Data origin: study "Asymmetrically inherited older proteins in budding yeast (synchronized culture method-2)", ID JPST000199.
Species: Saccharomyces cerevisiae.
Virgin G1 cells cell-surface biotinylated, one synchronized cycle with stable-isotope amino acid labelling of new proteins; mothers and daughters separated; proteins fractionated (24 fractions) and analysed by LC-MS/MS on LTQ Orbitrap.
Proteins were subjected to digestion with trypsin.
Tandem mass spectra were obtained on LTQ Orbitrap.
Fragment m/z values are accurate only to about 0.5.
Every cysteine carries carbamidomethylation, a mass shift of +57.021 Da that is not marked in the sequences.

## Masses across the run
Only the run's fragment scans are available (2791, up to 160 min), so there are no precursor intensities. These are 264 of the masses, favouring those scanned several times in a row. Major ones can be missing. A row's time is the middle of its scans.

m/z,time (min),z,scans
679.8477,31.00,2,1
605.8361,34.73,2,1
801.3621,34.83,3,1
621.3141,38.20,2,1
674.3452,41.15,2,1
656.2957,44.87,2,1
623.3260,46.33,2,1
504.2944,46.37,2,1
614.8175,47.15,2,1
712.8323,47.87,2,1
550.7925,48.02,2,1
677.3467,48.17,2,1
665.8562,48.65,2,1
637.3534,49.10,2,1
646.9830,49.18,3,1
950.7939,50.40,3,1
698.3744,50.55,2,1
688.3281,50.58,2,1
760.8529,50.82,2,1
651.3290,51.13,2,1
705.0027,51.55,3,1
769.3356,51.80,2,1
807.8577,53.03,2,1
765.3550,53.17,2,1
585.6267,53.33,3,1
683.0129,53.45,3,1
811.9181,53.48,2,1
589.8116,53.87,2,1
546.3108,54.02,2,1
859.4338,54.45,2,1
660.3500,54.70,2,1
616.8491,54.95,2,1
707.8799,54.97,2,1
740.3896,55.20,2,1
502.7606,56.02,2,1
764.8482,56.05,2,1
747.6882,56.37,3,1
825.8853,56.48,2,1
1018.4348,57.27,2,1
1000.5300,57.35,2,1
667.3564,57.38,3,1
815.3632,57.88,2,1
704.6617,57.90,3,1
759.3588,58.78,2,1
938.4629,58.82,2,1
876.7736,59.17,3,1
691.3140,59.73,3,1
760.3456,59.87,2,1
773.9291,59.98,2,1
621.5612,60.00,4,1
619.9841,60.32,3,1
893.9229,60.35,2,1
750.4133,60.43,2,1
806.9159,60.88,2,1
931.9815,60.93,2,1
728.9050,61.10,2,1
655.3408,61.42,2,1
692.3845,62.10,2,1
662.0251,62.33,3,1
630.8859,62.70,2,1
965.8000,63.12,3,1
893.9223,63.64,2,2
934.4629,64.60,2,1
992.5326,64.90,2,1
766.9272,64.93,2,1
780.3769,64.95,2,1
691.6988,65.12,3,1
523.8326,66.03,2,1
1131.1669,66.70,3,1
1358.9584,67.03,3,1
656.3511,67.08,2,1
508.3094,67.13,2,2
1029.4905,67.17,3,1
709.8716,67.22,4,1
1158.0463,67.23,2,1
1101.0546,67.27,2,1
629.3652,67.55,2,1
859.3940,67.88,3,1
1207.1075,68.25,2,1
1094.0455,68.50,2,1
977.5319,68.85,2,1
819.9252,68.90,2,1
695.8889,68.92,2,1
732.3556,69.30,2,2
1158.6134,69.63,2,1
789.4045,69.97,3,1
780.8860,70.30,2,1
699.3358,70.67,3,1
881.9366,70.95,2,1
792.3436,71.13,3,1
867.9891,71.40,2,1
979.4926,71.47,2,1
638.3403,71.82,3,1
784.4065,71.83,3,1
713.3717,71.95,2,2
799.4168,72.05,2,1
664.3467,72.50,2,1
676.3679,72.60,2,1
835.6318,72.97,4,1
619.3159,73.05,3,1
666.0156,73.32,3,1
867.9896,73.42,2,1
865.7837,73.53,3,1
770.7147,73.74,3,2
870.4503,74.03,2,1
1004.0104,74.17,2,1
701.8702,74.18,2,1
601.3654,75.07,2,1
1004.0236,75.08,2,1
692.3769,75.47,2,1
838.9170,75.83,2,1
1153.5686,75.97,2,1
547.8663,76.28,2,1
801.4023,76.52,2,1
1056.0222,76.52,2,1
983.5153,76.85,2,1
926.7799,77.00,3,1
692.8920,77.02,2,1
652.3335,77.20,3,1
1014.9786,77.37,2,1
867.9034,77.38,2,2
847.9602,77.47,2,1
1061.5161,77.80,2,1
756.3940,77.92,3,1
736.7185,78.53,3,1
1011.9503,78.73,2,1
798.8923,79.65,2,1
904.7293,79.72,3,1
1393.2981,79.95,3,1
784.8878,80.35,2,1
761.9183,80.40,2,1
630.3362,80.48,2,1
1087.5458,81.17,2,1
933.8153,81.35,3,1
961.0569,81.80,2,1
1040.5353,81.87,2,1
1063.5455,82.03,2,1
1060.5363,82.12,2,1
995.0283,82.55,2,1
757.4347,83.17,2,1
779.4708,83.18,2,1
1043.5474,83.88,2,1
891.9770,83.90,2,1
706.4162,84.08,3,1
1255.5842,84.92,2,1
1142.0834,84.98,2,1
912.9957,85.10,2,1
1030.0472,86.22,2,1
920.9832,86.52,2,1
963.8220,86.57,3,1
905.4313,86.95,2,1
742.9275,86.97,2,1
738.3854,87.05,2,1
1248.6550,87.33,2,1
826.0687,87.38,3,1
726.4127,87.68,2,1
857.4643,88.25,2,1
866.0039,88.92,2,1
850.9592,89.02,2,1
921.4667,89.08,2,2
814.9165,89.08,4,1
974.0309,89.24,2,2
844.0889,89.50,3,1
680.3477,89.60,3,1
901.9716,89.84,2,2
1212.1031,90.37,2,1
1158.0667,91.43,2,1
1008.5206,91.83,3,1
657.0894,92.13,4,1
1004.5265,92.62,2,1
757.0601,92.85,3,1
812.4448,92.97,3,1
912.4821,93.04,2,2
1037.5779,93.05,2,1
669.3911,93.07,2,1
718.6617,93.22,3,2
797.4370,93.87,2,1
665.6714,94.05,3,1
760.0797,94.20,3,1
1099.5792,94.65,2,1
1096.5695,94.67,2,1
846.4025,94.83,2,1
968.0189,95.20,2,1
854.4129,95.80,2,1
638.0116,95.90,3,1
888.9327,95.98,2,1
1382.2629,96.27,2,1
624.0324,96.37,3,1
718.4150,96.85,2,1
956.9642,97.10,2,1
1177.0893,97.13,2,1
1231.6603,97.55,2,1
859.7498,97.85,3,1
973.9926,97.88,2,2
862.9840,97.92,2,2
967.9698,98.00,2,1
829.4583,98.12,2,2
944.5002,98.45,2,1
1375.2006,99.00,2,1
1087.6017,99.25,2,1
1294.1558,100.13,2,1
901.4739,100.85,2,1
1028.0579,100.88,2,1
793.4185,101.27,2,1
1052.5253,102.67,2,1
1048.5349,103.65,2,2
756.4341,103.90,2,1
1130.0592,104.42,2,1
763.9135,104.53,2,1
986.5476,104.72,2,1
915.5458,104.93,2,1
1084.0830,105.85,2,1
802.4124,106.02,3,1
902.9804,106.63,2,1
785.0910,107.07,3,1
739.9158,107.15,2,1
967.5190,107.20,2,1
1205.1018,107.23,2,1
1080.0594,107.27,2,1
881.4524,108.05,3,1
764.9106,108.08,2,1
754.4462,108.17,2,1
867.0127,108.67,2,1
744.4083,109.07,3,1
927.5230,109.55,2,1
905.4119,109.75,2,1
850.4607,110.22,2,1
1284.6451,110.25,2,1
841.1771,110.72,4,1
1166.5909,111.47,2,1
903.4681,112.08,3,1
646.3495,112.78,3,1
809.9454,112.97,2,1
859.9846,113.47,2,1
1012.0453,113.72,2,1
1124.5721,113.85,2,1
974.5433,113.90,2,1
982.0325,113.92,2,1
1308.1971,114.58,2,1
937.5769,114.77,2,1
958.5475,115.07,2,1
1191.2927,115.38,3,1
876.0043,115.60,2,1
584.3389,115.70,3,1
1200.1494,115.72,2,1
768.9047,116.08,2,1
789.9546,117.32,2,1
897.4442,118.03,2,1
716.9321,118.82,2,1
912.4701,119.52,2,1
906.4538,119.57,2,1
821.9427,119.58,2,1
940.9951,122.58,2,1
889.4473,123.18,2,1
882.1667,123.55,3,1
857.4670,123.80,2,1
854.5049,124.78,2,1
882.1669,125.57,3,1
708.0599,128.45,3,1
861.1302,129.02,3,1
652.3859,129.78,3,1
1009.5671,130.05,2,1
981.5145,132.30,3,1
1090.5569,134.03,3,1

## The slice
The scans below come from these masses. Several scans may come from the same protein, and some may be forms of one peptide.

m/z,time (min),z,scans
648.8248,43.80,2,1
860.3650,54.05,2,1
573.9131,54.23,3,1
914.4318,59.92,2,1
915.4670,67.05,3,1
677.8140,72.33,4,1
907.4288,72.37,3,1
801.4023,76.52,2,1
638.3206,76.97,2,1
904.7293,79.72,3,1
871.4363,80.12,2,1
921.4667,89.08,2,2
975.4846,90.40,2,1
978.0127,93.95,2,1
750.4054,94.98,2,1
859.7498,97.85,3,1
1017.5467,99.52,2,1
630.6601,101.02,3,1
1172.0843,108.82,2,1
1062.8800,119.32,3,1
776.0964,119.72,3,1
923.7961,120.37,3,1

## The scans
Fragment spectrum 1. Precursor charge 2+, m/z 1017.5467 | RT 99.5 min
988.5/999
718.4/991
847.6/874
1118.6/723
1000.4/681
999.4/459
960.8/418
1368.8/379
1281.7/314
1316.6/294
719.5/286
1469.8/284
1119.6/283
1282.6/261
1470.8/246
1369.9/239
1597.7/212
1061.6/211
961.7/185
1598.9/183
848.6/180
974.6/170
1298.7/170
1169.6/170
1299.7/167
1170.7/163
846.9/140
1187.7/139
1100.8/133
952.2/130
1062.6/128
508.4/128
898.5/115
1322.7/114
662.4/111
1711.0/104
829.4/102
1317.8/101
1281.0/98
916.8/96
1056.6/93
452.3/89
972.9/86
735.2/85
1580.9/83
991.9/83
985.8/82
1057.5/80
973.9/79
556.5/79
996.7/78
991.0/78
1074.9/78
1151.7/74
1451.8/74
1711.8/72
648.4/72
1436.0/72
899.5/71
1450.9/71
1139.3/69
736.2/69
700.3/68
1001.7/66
Peaks accounted for: y4 508.4; y6 +PL 718.4; y7 +E 847.6; y9 +TI 1061.6; y10 +G 1118.6; y11 +Y 1281.7; y12 +S 1368.8; y13 +T 1469.8; y14 +Q 1597.7; y15 +L 1711.0; y17 2+ +PL 960.8; b11 1187.7; b12 +E 1316.6; y6-H2O 700.3; y7-H2O 829.4; y13-H2O 1451.8; y14-NH3 1580.9; b6-H2O 648.4; b8-H2O 898.5; b10-H2O 1056.6; b12-H2O 1298.7; y6 13C 719.5; y7 13C 848.6; y9 13C 1062.6; y10 13C 1119.6; y11 13C 1282.6; b12 13C 1317.8; y12 13C 1369.9; y13 13C 1470.8; y14 13C 1598.9
Leading candidate: IPLLQTSYGTIEPLGFER
Probability correct: 99%
Next best: none in contention

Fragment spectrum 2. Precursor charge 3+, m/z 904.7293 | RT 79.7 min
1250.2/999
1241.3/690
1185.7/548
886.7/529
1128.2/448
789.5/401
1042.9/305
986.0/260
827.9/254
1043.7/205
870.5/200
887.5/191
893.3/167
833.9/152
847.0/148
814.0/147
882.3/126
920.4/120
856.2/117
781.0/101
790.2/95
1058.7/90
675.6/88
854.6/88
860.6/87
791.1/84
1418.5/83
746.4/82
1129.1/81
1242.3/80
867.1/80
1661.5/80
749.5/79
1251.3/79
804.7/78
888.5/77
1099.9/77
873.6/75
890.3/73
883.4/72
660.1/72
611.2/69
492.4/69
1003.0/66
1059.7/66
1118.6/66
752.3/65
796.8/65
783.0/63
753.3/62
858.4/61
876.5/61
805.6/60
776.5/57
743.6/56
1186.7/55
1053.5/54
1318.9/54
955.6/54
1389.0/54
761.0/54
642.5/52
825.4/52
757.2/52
Peaks accounted for: y8 890.3; y9 +Y 1053.5; y11 2+ +HQ 660.1; y13 2+ +SD 761.0; y14 2+ +G 789.5; y16 2+ +FD 920.4; y18 2+ +NM 1042.9; y20 2+ +GL 1128.2; y21 2+ +D 1185.7; y22 2+ +E 1250.2; y22 3+ 833.9; y23 3+ +V 867.1; b22 2+ 1241.3; b6-NH3 611.2; b22 3+ or y22-H2O 3+ 827.9; y15 2+ or b23 3+ 847.0
Leading candidate: NVEDGLNMFDGSDHQYFHSISSGR
Probability correct: 99%
Next best: none in contention

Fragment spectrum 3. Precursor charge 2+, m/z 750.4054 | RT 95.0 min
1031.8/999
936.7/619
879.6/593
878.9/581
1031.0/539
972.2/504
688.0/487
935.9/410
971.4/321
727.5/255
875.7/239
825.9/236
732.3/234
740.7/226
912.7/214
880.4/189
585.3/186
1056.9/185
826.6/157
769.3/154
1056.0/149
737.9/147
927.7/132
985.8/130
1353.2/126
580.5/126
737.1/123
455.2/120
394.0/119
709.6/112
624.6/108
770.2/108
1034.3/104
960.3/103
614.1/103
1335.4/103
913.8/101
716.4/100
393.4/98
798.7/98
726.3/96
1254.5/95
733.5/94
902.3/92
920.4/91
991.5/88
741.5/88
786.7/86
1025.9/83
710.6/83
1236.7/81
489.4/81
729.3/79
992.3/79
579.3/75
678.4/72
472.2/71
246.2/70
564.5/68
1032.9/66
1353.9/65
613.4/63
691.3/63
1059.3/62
Peaks accounted for: y5 580.5; y6 +F 727.5; y7 +A 798.7; y8 +E 927.7; y9 +E 1056.9; y12 2+ +ISV 678.4; b9 920.4; y6-H2O 709.6
Leading candidate: GSISVEEAFNTLVK(+6)
Probability correct: 80%
Next best: none in contention

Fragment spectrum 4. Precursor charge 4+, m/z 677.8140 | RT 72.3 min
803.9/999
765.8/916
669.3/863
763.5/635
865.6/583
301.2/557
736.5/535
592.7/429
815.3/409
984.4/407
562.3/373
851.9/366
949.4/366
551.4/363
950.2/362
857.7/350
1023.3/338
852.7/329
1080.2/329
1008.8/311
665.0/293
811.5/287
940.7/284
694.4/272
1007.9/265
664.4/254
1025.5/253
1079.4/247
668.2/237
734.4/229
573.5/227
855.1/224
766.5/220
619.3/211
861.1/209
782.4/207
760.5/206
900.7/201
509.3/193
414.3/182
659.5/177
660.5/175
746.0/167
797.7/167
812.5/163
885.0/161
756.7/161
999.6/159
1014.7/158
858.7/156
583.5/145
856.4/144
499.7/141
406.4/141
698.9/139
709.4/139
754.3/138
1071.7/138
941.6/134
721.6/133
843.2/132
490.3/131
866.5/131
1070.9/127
Peaks accounted for: y3 +PGK 301.2; y4 +L 414.3; y5 +H 551.4; y6 +L 664.4; y7 +F 811.5; y7 2+ 406.4; y8 +E 940.7; y12 2+ 721.6; y14 3+ +NK 562.3; y19 3+ 734.4; y21 3+ +NE 815.3; b4 509.3; b6 +GQ 694.4; b9 +SED 1025.5; b12 2+ +NKE 698.9; b13 2+ +E 763.5; b14 2+ +W 856.4; b15 2+ +G 885.0; b16 2+ +E 949.4; b17 2+ +F 1023.3; b19 3+ +LH 765.8; y7 13C 812.5; y8 13C 941.6
Leading candidate: HQNEGQSEDNKEEWGEFLHLPGK
Probability correct: 99%
Next best: none in contention

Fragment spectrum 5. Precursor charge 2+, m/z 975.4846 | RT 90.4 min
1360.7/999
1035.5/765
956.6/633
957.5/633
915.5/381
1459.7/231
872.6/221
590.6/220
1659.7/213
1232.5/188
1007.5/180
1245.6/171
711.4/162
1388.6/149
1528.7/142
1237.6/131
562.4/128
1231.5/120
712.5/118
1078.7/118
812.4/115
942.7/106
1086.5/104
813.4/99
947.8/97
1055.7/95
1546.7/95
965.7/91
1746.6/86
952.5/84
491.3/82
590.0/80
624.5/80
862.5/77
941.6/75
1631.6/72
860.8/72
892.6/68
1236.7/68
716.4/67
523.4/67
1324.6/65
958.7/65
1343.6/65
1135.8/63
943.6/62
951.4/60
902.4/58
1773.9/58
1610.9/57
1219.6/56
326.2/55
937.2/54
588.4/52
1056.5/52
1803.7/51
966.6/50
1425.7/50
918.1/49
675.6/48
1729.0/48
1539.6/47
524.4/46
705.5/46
Peaks accounted for: y5 491.3; y6 +V 590.6; y7 +D 705.5; y9 +PL 915.5; y10 +Y 1078.7; y12 +YF 1388.6; b4 562.4; b6 +YF 872.6; b7 +Y 1035.5; b9 +PL 1245.6; b10 +D 1360.7; b11 +V 1459.7; b12 +S 1546.7; b13 +I 1659.7; b14 +S 1746.6; b15 +G 1803.7; b10-NH3 1343.6; b12-H2O 1528.7; b14-H2O 1729.0; a7 1007.5
Leading candidate: REFEYFYPLDVSISGK
Probability correct: 99%
Next best: none in contention

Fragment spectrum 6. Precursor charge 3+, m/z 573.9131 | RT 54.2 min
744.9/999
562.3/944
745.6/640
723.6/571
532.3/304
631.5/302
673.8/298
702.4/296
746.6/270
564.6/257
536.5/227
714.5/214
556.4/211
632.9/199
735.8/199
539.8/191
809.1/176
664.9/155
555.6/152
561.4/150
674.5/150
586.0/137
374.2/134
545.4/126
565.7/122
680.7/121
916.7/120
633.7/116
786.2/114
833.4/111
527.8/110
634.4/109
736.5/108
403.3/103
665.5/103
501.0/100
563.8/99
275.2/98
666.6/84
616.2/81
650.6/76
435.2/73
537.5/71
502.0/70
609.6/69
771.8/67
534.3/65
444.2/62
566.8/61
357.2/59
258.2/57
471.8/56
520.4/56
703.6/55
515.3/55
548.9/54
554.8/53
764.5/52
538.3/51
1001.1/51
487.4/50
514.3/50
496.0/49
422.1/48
Peaks accounted for: y3 +IDR 403.3; y4 +E 532.3; y5 +V 631.5; y6 +A 702.4; y7 +M 833.4; y11 2+ 673.8; y12 2+ +V 723.6; b2 +CN 275.2; b3 +V 374.2; b4 +C 534.3; b6 +DH 786.2; b7 2+ +T 444.2; b9 2+ +MA 545.4; y4-H2O 514.3; y4-NH3 515.3; y12-H2O 2+ 714.5; b3-NH3 357.2; b7-H2O 2+ 435.2; y9 2+ or b9-H2O 2+ 536.5
Leading candidate: CNVCDHTMAVEIDR
Probability correct: 99%
Next best: none in contention

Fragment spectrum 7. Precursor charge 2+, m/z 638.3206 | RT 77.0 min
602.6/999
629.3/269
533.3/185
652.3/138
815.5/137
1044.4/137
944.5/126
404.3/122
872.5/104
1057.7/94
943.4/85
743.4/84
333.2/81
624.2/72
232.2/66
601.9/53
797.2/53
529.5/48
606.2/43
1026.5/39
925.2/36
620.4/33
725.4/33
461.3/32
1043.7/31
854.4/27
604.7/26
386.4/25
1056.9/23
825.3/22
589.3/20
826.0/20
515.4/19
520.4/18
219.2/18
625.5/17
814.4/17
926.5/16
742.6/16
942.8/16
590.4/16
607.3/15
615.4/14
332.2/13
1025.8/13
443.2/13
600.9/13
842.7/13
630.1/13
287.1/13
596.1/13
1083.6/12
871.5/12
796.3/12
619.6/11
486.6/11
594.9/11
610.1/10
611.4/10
Peaks accounted for: no assignments
Leading candidate: no peptide assigned

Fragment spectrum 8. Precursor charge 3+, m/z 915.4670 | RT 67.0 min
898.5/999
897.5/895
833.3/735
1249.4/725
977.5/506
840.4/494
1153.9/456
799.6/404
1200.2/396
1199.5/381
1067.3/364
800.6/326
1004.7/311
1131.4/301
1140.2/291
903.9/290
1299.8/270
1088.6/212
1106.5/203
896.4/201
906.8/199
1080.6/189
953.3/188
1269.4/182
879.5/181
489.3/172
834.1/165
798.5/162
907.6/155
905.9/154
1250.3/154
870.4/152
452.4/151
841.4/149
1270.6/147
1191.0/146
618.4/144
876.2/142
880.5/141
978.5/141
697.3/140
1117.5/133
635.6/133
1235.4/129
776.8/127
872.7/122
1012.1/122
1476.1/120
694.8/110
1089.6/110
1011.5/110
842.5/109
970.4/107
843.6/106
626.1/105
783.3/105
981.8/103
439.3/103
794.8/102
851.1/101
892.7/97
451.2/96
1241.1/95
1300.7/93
Peaks accounted for: no assignments
Leading candidate: unknown

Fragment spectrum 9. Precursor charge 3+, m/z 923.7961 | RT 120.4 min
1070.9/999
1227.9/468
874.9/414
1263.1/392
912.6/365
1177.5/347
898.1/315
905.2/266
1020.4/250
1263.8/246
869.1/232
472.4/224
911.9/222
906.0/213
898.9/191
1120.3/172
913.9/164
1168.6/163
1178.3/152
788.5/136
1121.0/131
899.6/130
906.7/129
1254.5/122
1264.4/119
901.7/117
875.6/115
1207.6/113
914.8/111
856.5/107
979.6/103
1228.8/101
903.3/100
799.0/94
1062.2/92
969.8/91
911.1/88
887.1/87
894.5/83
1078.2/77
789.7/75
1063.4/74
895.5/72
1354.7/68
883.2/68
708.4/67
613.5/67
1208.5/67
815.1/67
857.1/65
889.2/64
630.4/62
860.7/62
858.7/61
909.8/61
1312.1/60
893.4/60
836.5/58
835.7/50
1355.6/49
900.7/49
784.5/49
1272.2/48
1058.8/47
Peaks accounted for: y4 472.4; y7 +STK 788.5; y8 +D 903.3; y11 +SGC 1207.6; y12 +F 1354.7; y14 2+ +EI 799.0; y15 2+ +D 856.5; y16 2+ +L 912.6; y17 2+ +I 969.8; y18 2+ +T 1020.4; y19 2+ +T 1070.9; y20 2+ +V 1120.3; y21 2+ +N 1177.5; y22 2+ +T 1227.9; y23 2+ +A 1263.1; y24 3+ +P 874.9; b6 630.4; b10 1058.8; y7 13C 789.7; y11 13C 1208.5; y12 13C 1355.6
Leading candidate: FPATNVTTILDEIFSGCDSTKPSLR
Probability correct: 99%
Next best: none in contention

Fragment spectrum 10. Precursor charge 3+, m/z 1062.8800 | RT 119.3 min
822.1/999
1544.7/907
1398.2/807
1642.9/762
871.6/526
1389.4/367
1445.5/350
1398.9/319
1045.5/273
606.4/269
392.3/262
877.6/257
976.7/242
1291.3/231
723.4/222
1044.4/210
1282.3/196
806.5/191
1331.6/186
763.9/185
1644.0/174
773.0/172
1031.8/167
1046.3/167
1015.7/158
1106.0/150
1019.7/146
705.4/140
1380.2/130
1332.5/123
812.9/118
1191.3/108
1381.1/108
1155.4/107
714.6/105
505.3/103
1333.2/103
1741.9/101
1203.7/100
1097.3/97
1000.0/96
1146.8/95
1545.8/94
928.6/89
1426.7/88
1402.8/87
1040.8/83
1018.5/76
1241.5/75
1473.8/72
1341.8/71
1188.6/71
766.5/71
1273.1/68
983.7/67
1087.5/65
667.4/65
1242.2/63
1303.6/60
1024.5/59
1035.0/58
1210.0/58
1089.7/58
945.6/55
Peaks accounted for: y3 +GCR 392.3; y4 +L 505.3; y5 +T 606.4; y6 +V 705.4; y7 +T 806.5; y8 +A 877.6; y9 +V 976.7; y10 +I 1089.7; y11 +N 1203.7; y12 +Q 1331.6; y15 +PTL 1642.9; y15 2+ 822.1; y16 +V 1741.9; y16 2+ 871.6; y19 2+ +SGI 1000.0; y29 3+ 1015.7; b11 1087.5; b12 +T 1188.6; b15 +SGI 1445.5; b15 2+ 723.4; b16 +V 1544.7; b16 2+ 773.0; b22 2+ 1106.0; b24 2+ +VA 1191.3; b26 2+ +TV 1291.3; b27 2+ +T 1341.8; b28 2+ +L 1398.2; b15-H2O 2+ 714.6; b16-H2O 2+ 763.9; b21-H2O 2+ 1040.8; b22-H2O 2+ 1097.3; b23-H2O 2+ 1146.8; b26-H2O 2+ 1282.3; b28-H2O 2+ 1389.4; b29 2+ or y13-H2O 1426.7; y12 13C 1332.5; y15 13C 1644.0
Leading candidate: AAPESEKDTSATSGIVPTLQNIVATVTLGCR
Probability correct: 99%
Next best: none in contention

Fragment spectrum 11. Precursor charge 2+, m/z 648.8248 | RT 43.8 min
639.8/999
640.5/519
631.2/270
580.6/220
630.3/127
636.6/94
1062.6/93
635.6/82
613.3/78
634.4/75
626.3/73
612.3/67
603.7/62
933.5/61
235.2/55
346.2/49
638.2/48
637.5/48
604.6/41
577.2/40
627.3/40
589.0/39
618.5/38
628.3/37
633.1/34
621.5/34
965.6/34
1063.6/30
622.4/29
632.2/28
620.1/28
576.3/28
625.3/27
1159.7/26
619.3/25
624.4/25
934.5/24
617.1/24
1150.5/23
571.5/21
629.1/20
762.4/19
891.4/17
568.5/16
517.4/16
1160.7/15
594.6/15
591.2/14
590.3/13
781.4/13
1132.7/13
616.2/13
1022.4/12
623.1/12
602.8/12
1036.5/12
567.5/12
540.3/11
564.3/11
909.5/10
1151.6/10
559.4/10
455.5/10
Peaks accounted for: y8 933.5; y9 +E 1062.6; y10 +P 1159.7; y10 2+ 580.6; b2 +HP 235.2; b10 1150.5; b3-H2O 346.2; precursor-H2O 2+ 639.8; y8 13C 934.5; y9 13C 1063.6; b10 13C 1151.6; y10 13C 1160.7
Leading candidate: HPESSLEELQK
Probability correct: 99%
Next best: none in contention

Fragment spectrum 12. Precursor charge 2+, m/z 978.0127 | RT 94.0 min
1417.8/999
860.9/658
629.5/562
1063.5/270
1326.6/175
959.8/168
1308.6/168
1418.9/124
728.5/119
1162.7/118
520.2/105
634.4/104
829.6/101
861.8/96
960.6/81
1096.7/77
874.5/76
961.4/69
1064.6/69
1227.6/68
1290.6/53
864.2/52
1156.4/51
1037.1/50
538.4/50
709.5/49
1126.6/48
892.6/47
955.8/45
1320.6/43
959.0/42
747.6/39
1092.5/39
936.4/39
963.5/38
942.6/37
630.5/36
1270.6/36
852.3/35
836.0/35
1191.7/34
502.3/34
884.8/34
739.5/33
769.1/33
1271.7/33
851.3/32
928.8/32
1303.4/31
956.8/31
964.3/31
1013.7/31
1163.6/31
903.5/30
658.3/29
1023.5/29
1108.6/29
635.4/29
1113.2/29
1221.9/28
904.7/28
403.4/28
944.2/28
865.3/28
Peaks accounted for: no assignments
Leading candidate: unknown

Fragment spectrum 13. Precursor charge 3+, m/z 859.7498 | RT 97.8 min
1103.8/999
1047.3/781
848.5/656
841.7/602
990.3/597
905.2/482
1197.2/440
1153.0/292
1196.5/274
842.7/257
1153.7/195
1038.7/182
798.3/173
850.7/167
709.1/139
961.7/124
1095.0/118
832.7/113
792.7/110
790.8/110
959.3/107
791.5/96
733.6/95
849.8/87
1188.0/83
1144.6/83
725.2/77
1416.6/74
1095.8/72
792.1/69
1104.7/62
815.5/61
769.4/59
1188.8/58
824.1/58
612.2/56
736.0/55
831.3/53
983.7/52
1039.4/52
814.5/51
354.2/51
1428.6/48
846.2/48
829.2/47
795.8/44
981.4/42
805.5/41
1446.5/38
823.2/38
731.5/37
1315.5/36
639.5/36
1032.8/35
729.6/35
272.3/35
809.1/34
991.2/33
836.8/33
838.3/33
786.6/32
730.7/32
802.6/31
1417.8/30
Peaks accounted for: y5 612.2; y7 +ND 841.7; y12 2+ 733.6; y13 2+ +D 790.8; y14 2+ +D 848.5; y15 2+ +L 905.2; y16 2+ +L 961.7; y17 2+ +G 990.3; y18 2+ +N 1047.3; y19 2+ +L 1103.8; y20 2+ +V 1153.0; y21 2+ +S 1196.5; y21 3+ 798.3; b8 769.4; b18 2+ 983.7; b4-H2O 354.2; y19-NH3 2+ or y19-H2O 2+ 1095.0; y21-H2O 2+ or y21-NH3 2+ 1188.0; y7 13C 842.7
Leading candidate: GQSVLNGLLDDCHDLVNDLSHQK
Probability correct: 99%
Next best: none in contention

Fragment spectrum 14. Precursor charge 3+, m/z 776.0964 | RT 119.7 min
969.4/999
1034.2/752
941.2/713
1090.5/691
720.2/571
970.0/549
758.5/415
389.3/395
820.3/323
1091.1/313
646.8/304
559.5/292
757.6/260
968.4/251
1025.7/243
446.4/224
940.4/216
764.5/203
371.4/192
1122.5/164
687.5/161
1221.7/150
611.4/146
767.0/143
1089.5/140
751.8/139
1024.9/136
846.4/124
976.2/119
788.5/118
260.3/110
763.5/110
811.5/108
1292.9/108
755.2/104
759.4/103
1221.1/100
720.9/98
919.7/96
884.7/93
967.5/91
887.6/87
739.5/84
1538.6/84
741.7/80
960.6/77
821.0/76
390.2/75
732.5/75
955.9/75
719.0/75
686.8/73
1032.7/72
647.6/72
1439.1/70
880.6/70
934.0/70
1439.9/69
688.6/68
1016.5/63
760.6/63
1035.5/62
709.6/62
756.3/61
Peaks accounted for: y7 687.5; y9 +SI 887.6; y14 2+ 821.0; b4 371.4; b11 2+ 646.8; b12 2+ +F 720.2; b13 2+ +S 763.5; b14 2+ +I 820.3; b20 2+ 1090.5; b15-H2O 2+ 846.4; a8 758.5; y7 13C 688.6
Leading candidate: SLLGARSTYRWFSIAASIPTK via the M+1 peak
Probability correct: 40%
Next best: none in contention

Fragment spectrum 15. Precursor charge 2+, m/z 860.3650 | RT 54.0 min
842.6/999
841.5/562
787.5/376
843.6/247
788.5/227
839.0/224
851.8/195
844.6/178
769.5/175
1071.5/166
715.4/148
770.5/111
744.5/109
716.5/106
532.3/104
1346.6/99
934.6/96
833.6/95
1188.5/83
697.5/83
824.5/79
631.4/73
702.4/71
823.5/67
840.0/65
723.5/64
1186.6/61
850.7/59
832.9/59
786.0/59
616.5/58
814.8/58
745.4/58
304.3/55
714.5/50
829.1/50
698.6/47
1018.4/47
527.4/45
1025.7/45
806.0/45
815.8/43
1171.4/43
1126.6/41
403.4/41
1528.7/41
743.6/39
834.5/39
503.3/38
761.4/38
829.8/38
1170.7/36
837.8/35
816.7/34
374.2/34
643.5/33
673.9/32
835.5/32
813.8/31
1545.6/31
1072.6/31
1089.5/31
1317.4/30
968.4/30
The same neutral mass as scan 6, at another charge and at about the same time. Shared peaks include scan 6's b3, y3, y4, y5, y6, y7, y11 2+ and y12 2+.
Peaks accounted for: y3 +IDR 403.4; y4 +E 532.3; y5 +V 631.4; y6 +A 702.4; y7 +M 833.6; y8 +T 934.6; y10 +DH 1186.6; y11 +C 1346.6; y11 2+ 673.9; y12 2+ +V 723.5; b3 +CNV 374.2; b8 1018.4; b9 +A 1089.5; b10 +V 1188.5; b11 +E 1317.4; b13 +ID 1545.6; b6-NH3 769.5; b10-NH3 1171.4; b13-NH3 1528.7; y9 or b9-H2O 1071.5; b6-NH3 13C 770.5; y7 13C 834.5
Leading candidate: CNVCDHTMAVEIDR
Probability correct: 99%
Next best: none in contention

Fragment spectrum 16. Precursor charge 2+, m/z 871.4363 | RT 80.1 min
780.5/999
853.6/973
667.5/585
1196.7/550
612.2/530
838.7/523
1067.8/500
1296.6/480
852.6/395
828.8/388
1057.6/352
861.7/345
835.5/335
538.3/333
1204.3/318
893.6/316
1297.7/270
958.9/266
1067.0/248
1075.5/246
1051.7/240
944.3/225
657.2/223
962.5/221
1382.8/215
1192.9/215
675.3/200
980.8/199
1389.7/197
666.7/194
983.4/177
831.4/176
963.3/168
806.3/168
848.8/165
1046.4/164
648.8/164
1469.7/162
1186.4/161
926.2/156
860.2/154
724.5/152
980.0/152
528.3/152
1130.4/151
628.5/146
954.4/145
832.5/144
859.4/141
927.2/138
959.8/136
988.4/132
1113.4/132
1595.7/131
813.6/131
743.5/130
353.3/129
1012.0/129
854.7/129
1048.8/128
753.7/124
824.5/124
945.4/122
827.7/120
Peaks accounted for: y3 +LSK(+6) 353.3; y5 +GQ 538.3; y6 +E 667.5; y7 +I 780.5; y8 +I 893.6; y10 +SS 1067.8; y11 +E 1196.7; y12 +W 1382.8; y13 +S 1469.7; b6 675.3; b9 +SSI 962.5; b10 +I 1075.5; b13 +EGQ 1389.7; b5-H2O 528.3; b8-H2O 831.4; b10-H2O 1057.6
Leading candidate: SNASWESSIIEGQLSK(+6)
Probability correct: 99%
Next best: none in contention

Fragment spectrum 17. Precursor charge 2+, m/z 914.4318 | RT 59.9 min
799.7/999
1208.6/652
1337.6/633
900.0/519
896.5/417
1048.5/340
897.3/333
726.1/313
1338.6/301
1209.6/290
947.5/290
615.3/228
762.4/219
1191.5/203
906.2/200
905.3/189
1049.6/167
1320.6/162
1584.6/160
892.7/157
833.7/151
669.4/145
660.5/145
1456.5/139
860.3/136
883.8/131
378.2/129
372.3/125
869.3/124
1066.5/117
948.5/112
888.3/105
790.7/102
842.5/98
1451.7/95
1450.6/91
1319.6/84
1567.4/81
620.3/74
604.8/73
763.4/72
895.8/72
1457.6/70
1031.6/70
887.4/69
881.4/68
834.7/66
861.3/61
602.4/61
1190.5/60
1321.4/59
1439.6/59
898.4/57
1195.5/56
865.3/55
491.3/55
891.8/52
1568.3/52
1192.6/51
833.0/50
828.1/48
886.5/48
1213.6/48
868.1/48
Peaks accounted for: y3 +KPK 372.3; y5 +NE 615.3; y6 +F 762.4; y8 +NA 947.5; y9 +T 1048.5; y10 +C 1208.6; y10 2+ 604.8; y11 +E 1337.6; y11 2+ 669.4; y12 +I 1450.6; y12 2+ 726.1; y13 2+ +F 799.7; b3 +TEF 378.2; b4 +I 491.3; b5 +E 620.3; b7 +CT 881.4; b9 +NA 1066.5; b10 +F 1213.6; b12 +NE 1456.5; b13 +K 1584.6; y9-NH3 1031.6; y10-H2O 1190.5; y10-NH3 1191.5; y11-H2O 1319.6; y11-NH3 1320.6; b5-H2O 602.4; b10-H2O 1195.5; b12-NH3 1439.6; precursor-H2O 2+ 905.3; y6 13C 763.4; y8 13C 948.5; y9 13C 1049.6; y10-NH3 13C 1192.6; y10 13C 1209.6; y11 13C 1338.6; y12 13C 1451.7; b12 13C 1457.6
Leading candidate: TEFIECTNAFNEKPK
Probability correct: 99%
Next best: none in contention

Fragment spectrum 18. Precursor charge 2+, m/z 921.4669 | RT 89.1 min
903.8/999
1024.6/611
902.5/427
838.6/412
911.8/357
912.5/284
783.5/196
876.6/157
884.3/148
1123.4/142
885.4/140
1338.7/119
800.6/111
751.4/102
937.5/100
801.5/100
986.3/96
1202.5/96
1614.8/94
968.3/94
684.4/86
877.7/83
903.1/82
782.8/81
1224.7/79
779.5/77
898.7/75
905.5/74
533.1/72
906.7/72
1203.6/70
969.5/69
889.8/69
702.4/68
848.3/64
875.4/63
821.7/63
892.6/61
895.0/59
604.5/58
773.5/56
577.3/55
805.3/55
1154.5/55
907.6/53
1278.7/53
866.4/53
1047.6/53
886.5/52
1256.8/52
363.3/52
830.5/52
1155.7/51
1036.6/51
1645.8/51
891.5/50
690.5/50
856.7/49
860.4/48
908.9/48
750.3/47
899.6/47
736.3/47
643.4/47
Peaks accounted for: y3 +SEK 363.3; y6 +AGL 604.5; y7 +F 751.4; y8 +S 838.6; y9 +V 937.5; y10 +S 1024.6; y12 +TV 1224.7; y13 +N 1338.7; y15 +EF 1614.8; b8 905.5; b6-NH3 702.4; precursor-H2O 2+ 912.5
Leading candidate: QVEFNTVSVSFAGLSEK
Probability correct: 99%
Next best: none in contention

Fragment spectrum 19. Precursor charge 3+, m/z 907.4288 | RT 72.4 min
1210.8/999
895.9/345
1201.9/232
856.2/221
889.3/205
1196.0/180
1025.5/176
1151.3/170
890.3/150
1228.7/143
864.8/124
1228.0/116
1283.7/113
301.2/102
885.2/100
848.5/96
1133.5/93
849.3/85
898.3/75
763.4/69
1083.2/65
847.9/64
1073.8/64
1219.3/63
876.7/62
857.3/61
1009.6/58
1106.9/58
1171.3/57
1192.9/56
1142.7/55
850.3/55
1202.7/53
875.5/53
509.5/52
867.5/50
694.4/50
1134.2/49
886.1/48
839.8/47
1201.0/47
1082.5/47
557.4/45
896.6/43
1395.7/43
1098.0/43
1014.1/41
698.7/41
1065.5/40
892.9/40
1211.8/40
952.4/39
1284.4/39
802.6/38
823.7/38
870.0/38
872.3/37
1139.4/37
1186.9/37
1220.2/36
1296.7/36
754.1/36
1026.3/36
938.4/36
Peaks accounted for: y5 557.4; y14 2+ 848.5; y17 2+ +SED 1014.1; y20 2+ +EGQ 1171.3; y21 2+ +N 1228.0; b6 694.4; b9 +SED 1025.5; b10 +N 1139.4; b16 2+ 952.4; b18 2+ +FL 1082.5; b19 2+ +H 1151.3; b9 13C 1026.3
Leading candidate: HQNEGQSEDNK(+6)EEWGEFLHLPGK(+6)
Probability correct: 90%
Next best: none in contention

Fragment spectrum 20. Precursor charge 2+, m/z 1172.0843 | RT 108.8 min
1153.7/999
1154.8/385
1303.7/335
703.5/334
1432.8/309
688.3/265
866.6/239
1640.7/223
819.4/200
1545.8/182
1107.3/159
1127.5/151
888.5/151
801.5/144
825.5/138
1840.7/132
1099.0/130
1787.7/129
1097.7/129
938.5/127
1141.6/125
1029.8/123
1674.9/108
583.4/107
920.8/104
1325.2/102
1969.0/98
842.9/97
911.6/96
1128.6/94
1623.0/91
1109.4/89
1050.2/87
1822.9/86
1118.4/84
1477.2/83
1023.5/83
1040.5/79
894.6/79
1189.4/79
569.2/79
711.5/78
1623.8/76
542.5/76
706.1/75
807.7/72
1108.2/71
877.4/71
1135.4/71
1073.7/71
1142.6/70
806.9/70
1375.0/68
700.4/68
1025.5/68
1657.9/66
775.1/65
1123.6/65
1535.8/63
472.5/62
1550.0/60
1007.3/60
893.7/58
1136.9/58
Peaks accounted for: y6 703.5; y7 +Y 866.6; y8 +Y 1029.8; y10 +NC 1303.7; y11 +E 1432.8; y12 +L 1545.8; y13 +E 1674.9; y14 +L 1787.7; b8 911.6; b9 +E 1040.5; b13 1640.7; b16 +SLQ 1969.0; y13-NH3 1657.9; b8-H2O 893.7; b9-NH3 1023.5; b10-H2O 1136.9; b13-H2O 1623.0; b15-H2O 1822.9
Leading candidate: TNLNILELENCYYSLQSLR
Probability correct: 99%
Next best: none in contention

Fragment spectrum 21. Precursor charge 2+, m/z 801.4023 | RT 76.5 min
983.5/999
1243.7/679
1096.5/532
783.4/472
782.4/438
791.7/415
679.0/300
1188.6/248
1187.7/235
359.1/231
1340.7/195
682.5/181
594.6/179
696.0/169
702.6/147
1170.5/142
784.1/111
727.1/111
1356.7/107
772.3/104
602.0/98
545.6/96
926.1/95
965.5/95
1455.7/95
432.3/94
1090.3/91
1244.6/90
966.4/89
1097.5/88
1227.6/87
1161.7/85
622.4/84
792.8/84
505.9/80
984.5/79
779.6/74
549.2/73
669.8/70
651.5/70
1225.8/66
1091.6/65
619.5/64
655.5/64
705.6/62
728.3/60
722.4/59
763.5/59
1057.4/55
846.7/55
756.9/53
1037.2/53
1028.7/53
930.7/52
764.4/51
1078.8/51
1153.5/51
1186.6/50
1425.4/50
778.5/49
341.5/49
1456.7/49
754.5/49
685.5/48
Peaks accounted for: y4 432.3; y5 +I 545.6; y6 +H 682.5; y9 +GED 983.5; y10 +I 1096.5; y11 +F 1243.7; y11 2+ 622.4; y12 +I 1356.7; y12 2+ 679.0; b3 +NMI 359.1; b5 +FI 619.5; b9 1057.4; b10 +I 1170.5; b11 +G 1227.6; b12 +I 1340.7; b13 +D 1455.7; y7-H2O 779.6; y9-H2O 965.5; y11-H2O 1225.8; b10-NH3 1153.5; y9 13C 984.5; y10 13C 1097.5; y11 13C 1244.6; b13 13C 1456.7
Leading candidate: NMIFIGEDHIGIDK
Probability correct: 99%
Next best: none in contention

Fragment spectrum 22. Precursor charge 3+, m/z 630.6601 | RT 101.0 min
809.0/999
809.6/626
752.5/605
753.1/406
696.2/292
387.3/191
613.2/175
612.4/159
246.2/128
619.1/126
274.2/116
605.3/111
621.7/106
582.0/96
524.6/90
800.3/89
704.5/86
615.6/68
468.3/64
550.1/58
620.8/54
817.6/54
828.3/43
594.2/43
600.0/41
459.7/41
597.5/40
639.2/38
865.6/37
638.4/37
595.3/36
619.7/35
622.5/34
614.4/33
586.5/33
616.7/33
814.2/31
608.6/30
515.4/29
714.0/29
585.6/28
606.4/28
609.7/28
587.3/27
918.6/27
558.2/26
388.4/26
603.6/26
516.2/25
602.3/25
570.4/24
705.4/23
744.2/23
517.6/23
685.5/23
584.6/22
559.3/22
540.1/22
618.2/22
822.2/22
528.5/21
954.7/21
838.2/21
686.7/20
Peaks accounted for: y4 468.3; y5 +H 605.3; y6 +V 704.5; y7 +L 817.6; y8 +T 918.6; y9 2+ +E 524.6; y10 2+ +D 582.0; y12 2+ +DL 696.2; y13 2+ +L 752.5; y14 2+ +I 809.0; y15 2+ +L 865.6; b2 +CL 274.2; b3 +I 387.3; a2 246.2; b3 13C 388.4; y5 13C 606.4; y6 13C 705.4
Leading candidate: CLILDLDETLVHSSFK
Probability correct: 99%
Next best: none in contention

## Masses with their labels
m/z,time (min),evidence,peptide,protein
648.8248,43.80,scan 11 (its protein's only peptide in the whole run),HPESSLEELQK,AIM21 (rests on one peptide)
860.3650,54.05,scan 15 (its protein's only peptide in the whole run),CNVCDHTMAVEIDR,MCM4 (rests on one peptide)
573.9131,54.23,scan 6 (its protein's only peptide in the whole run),CNVCDHTMAVEIDR,MCM4 (rests on one peptide)
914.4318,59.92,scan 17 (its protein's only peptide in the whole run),TEFIECTNAFNEKPK,GEA2 (rests on one peptide)
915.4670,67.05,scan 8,unassigned,-
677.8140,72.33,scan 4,HQNEGQSEDNKEEWGEFLHLPGK,VPS1
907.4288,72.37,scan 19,HQNEGQSEDNK(+6)EEWGEFLHLPGK(+6),VPS1
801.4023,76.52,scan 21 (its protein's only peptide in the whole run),NMIFIGEDHIGIDK,URB1 (rests on one peptide)
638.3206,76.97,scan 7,unassigned,-
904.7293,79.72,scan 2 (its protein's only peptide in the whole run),NVEDGLNMFDGSDHQYFHSISSGR,GLC3 (rests on one peptide)
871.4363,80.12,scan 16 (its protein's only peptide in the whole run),SNASWESSIIEGQLSK(+6),COG4 (rests on one peptide)
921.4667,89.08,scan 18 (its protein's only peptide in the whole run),QVEFNTVSVSFAGLSEK,GSH2 (rests on one peptide)
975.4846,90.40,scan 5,REFEYFYPLDVSISGK,CDC60
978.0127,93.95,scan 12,unassigned,-
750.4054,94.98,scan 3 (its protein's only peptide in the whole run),GSISVEEAFNTLVK(+6) (uncertain),"SDS23, if the peptide is right (rests on one peptide)"
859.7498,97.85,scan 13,GQSVLNGLLDDCHDLVNDLSHQK,CUB1
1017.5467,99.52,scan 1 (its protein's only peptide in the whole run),IPLLQTSYGTIEPLGFER,SAP185 (rests on one peptide)
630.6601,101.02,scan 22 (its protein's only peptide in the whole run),CLILDLDETLVHSSFK,PSR1 (or a close relative) (rests on one peptide)
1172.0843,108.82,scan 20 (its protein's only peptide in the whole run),TNLNILELENCYYSLQSLR,DSL1 (rests on one peptide)
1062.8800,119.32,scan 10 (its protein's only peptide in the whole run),AAPESEKDTSATSGIVPTLQNIVATVTLGCR,SPT15 (rests on one peptide)
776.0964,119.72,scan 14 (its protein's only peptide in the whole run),SLLGARSTYRWFSIAASIPTK via the M+1 peak (only a guess),"SHY1, if the peptide is right (rests on one peptide)"
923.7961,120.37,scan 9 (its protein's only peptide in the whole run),FPATNVTTILDEIFSGCDSTKPSLR,ECM29 (rests on one peptide)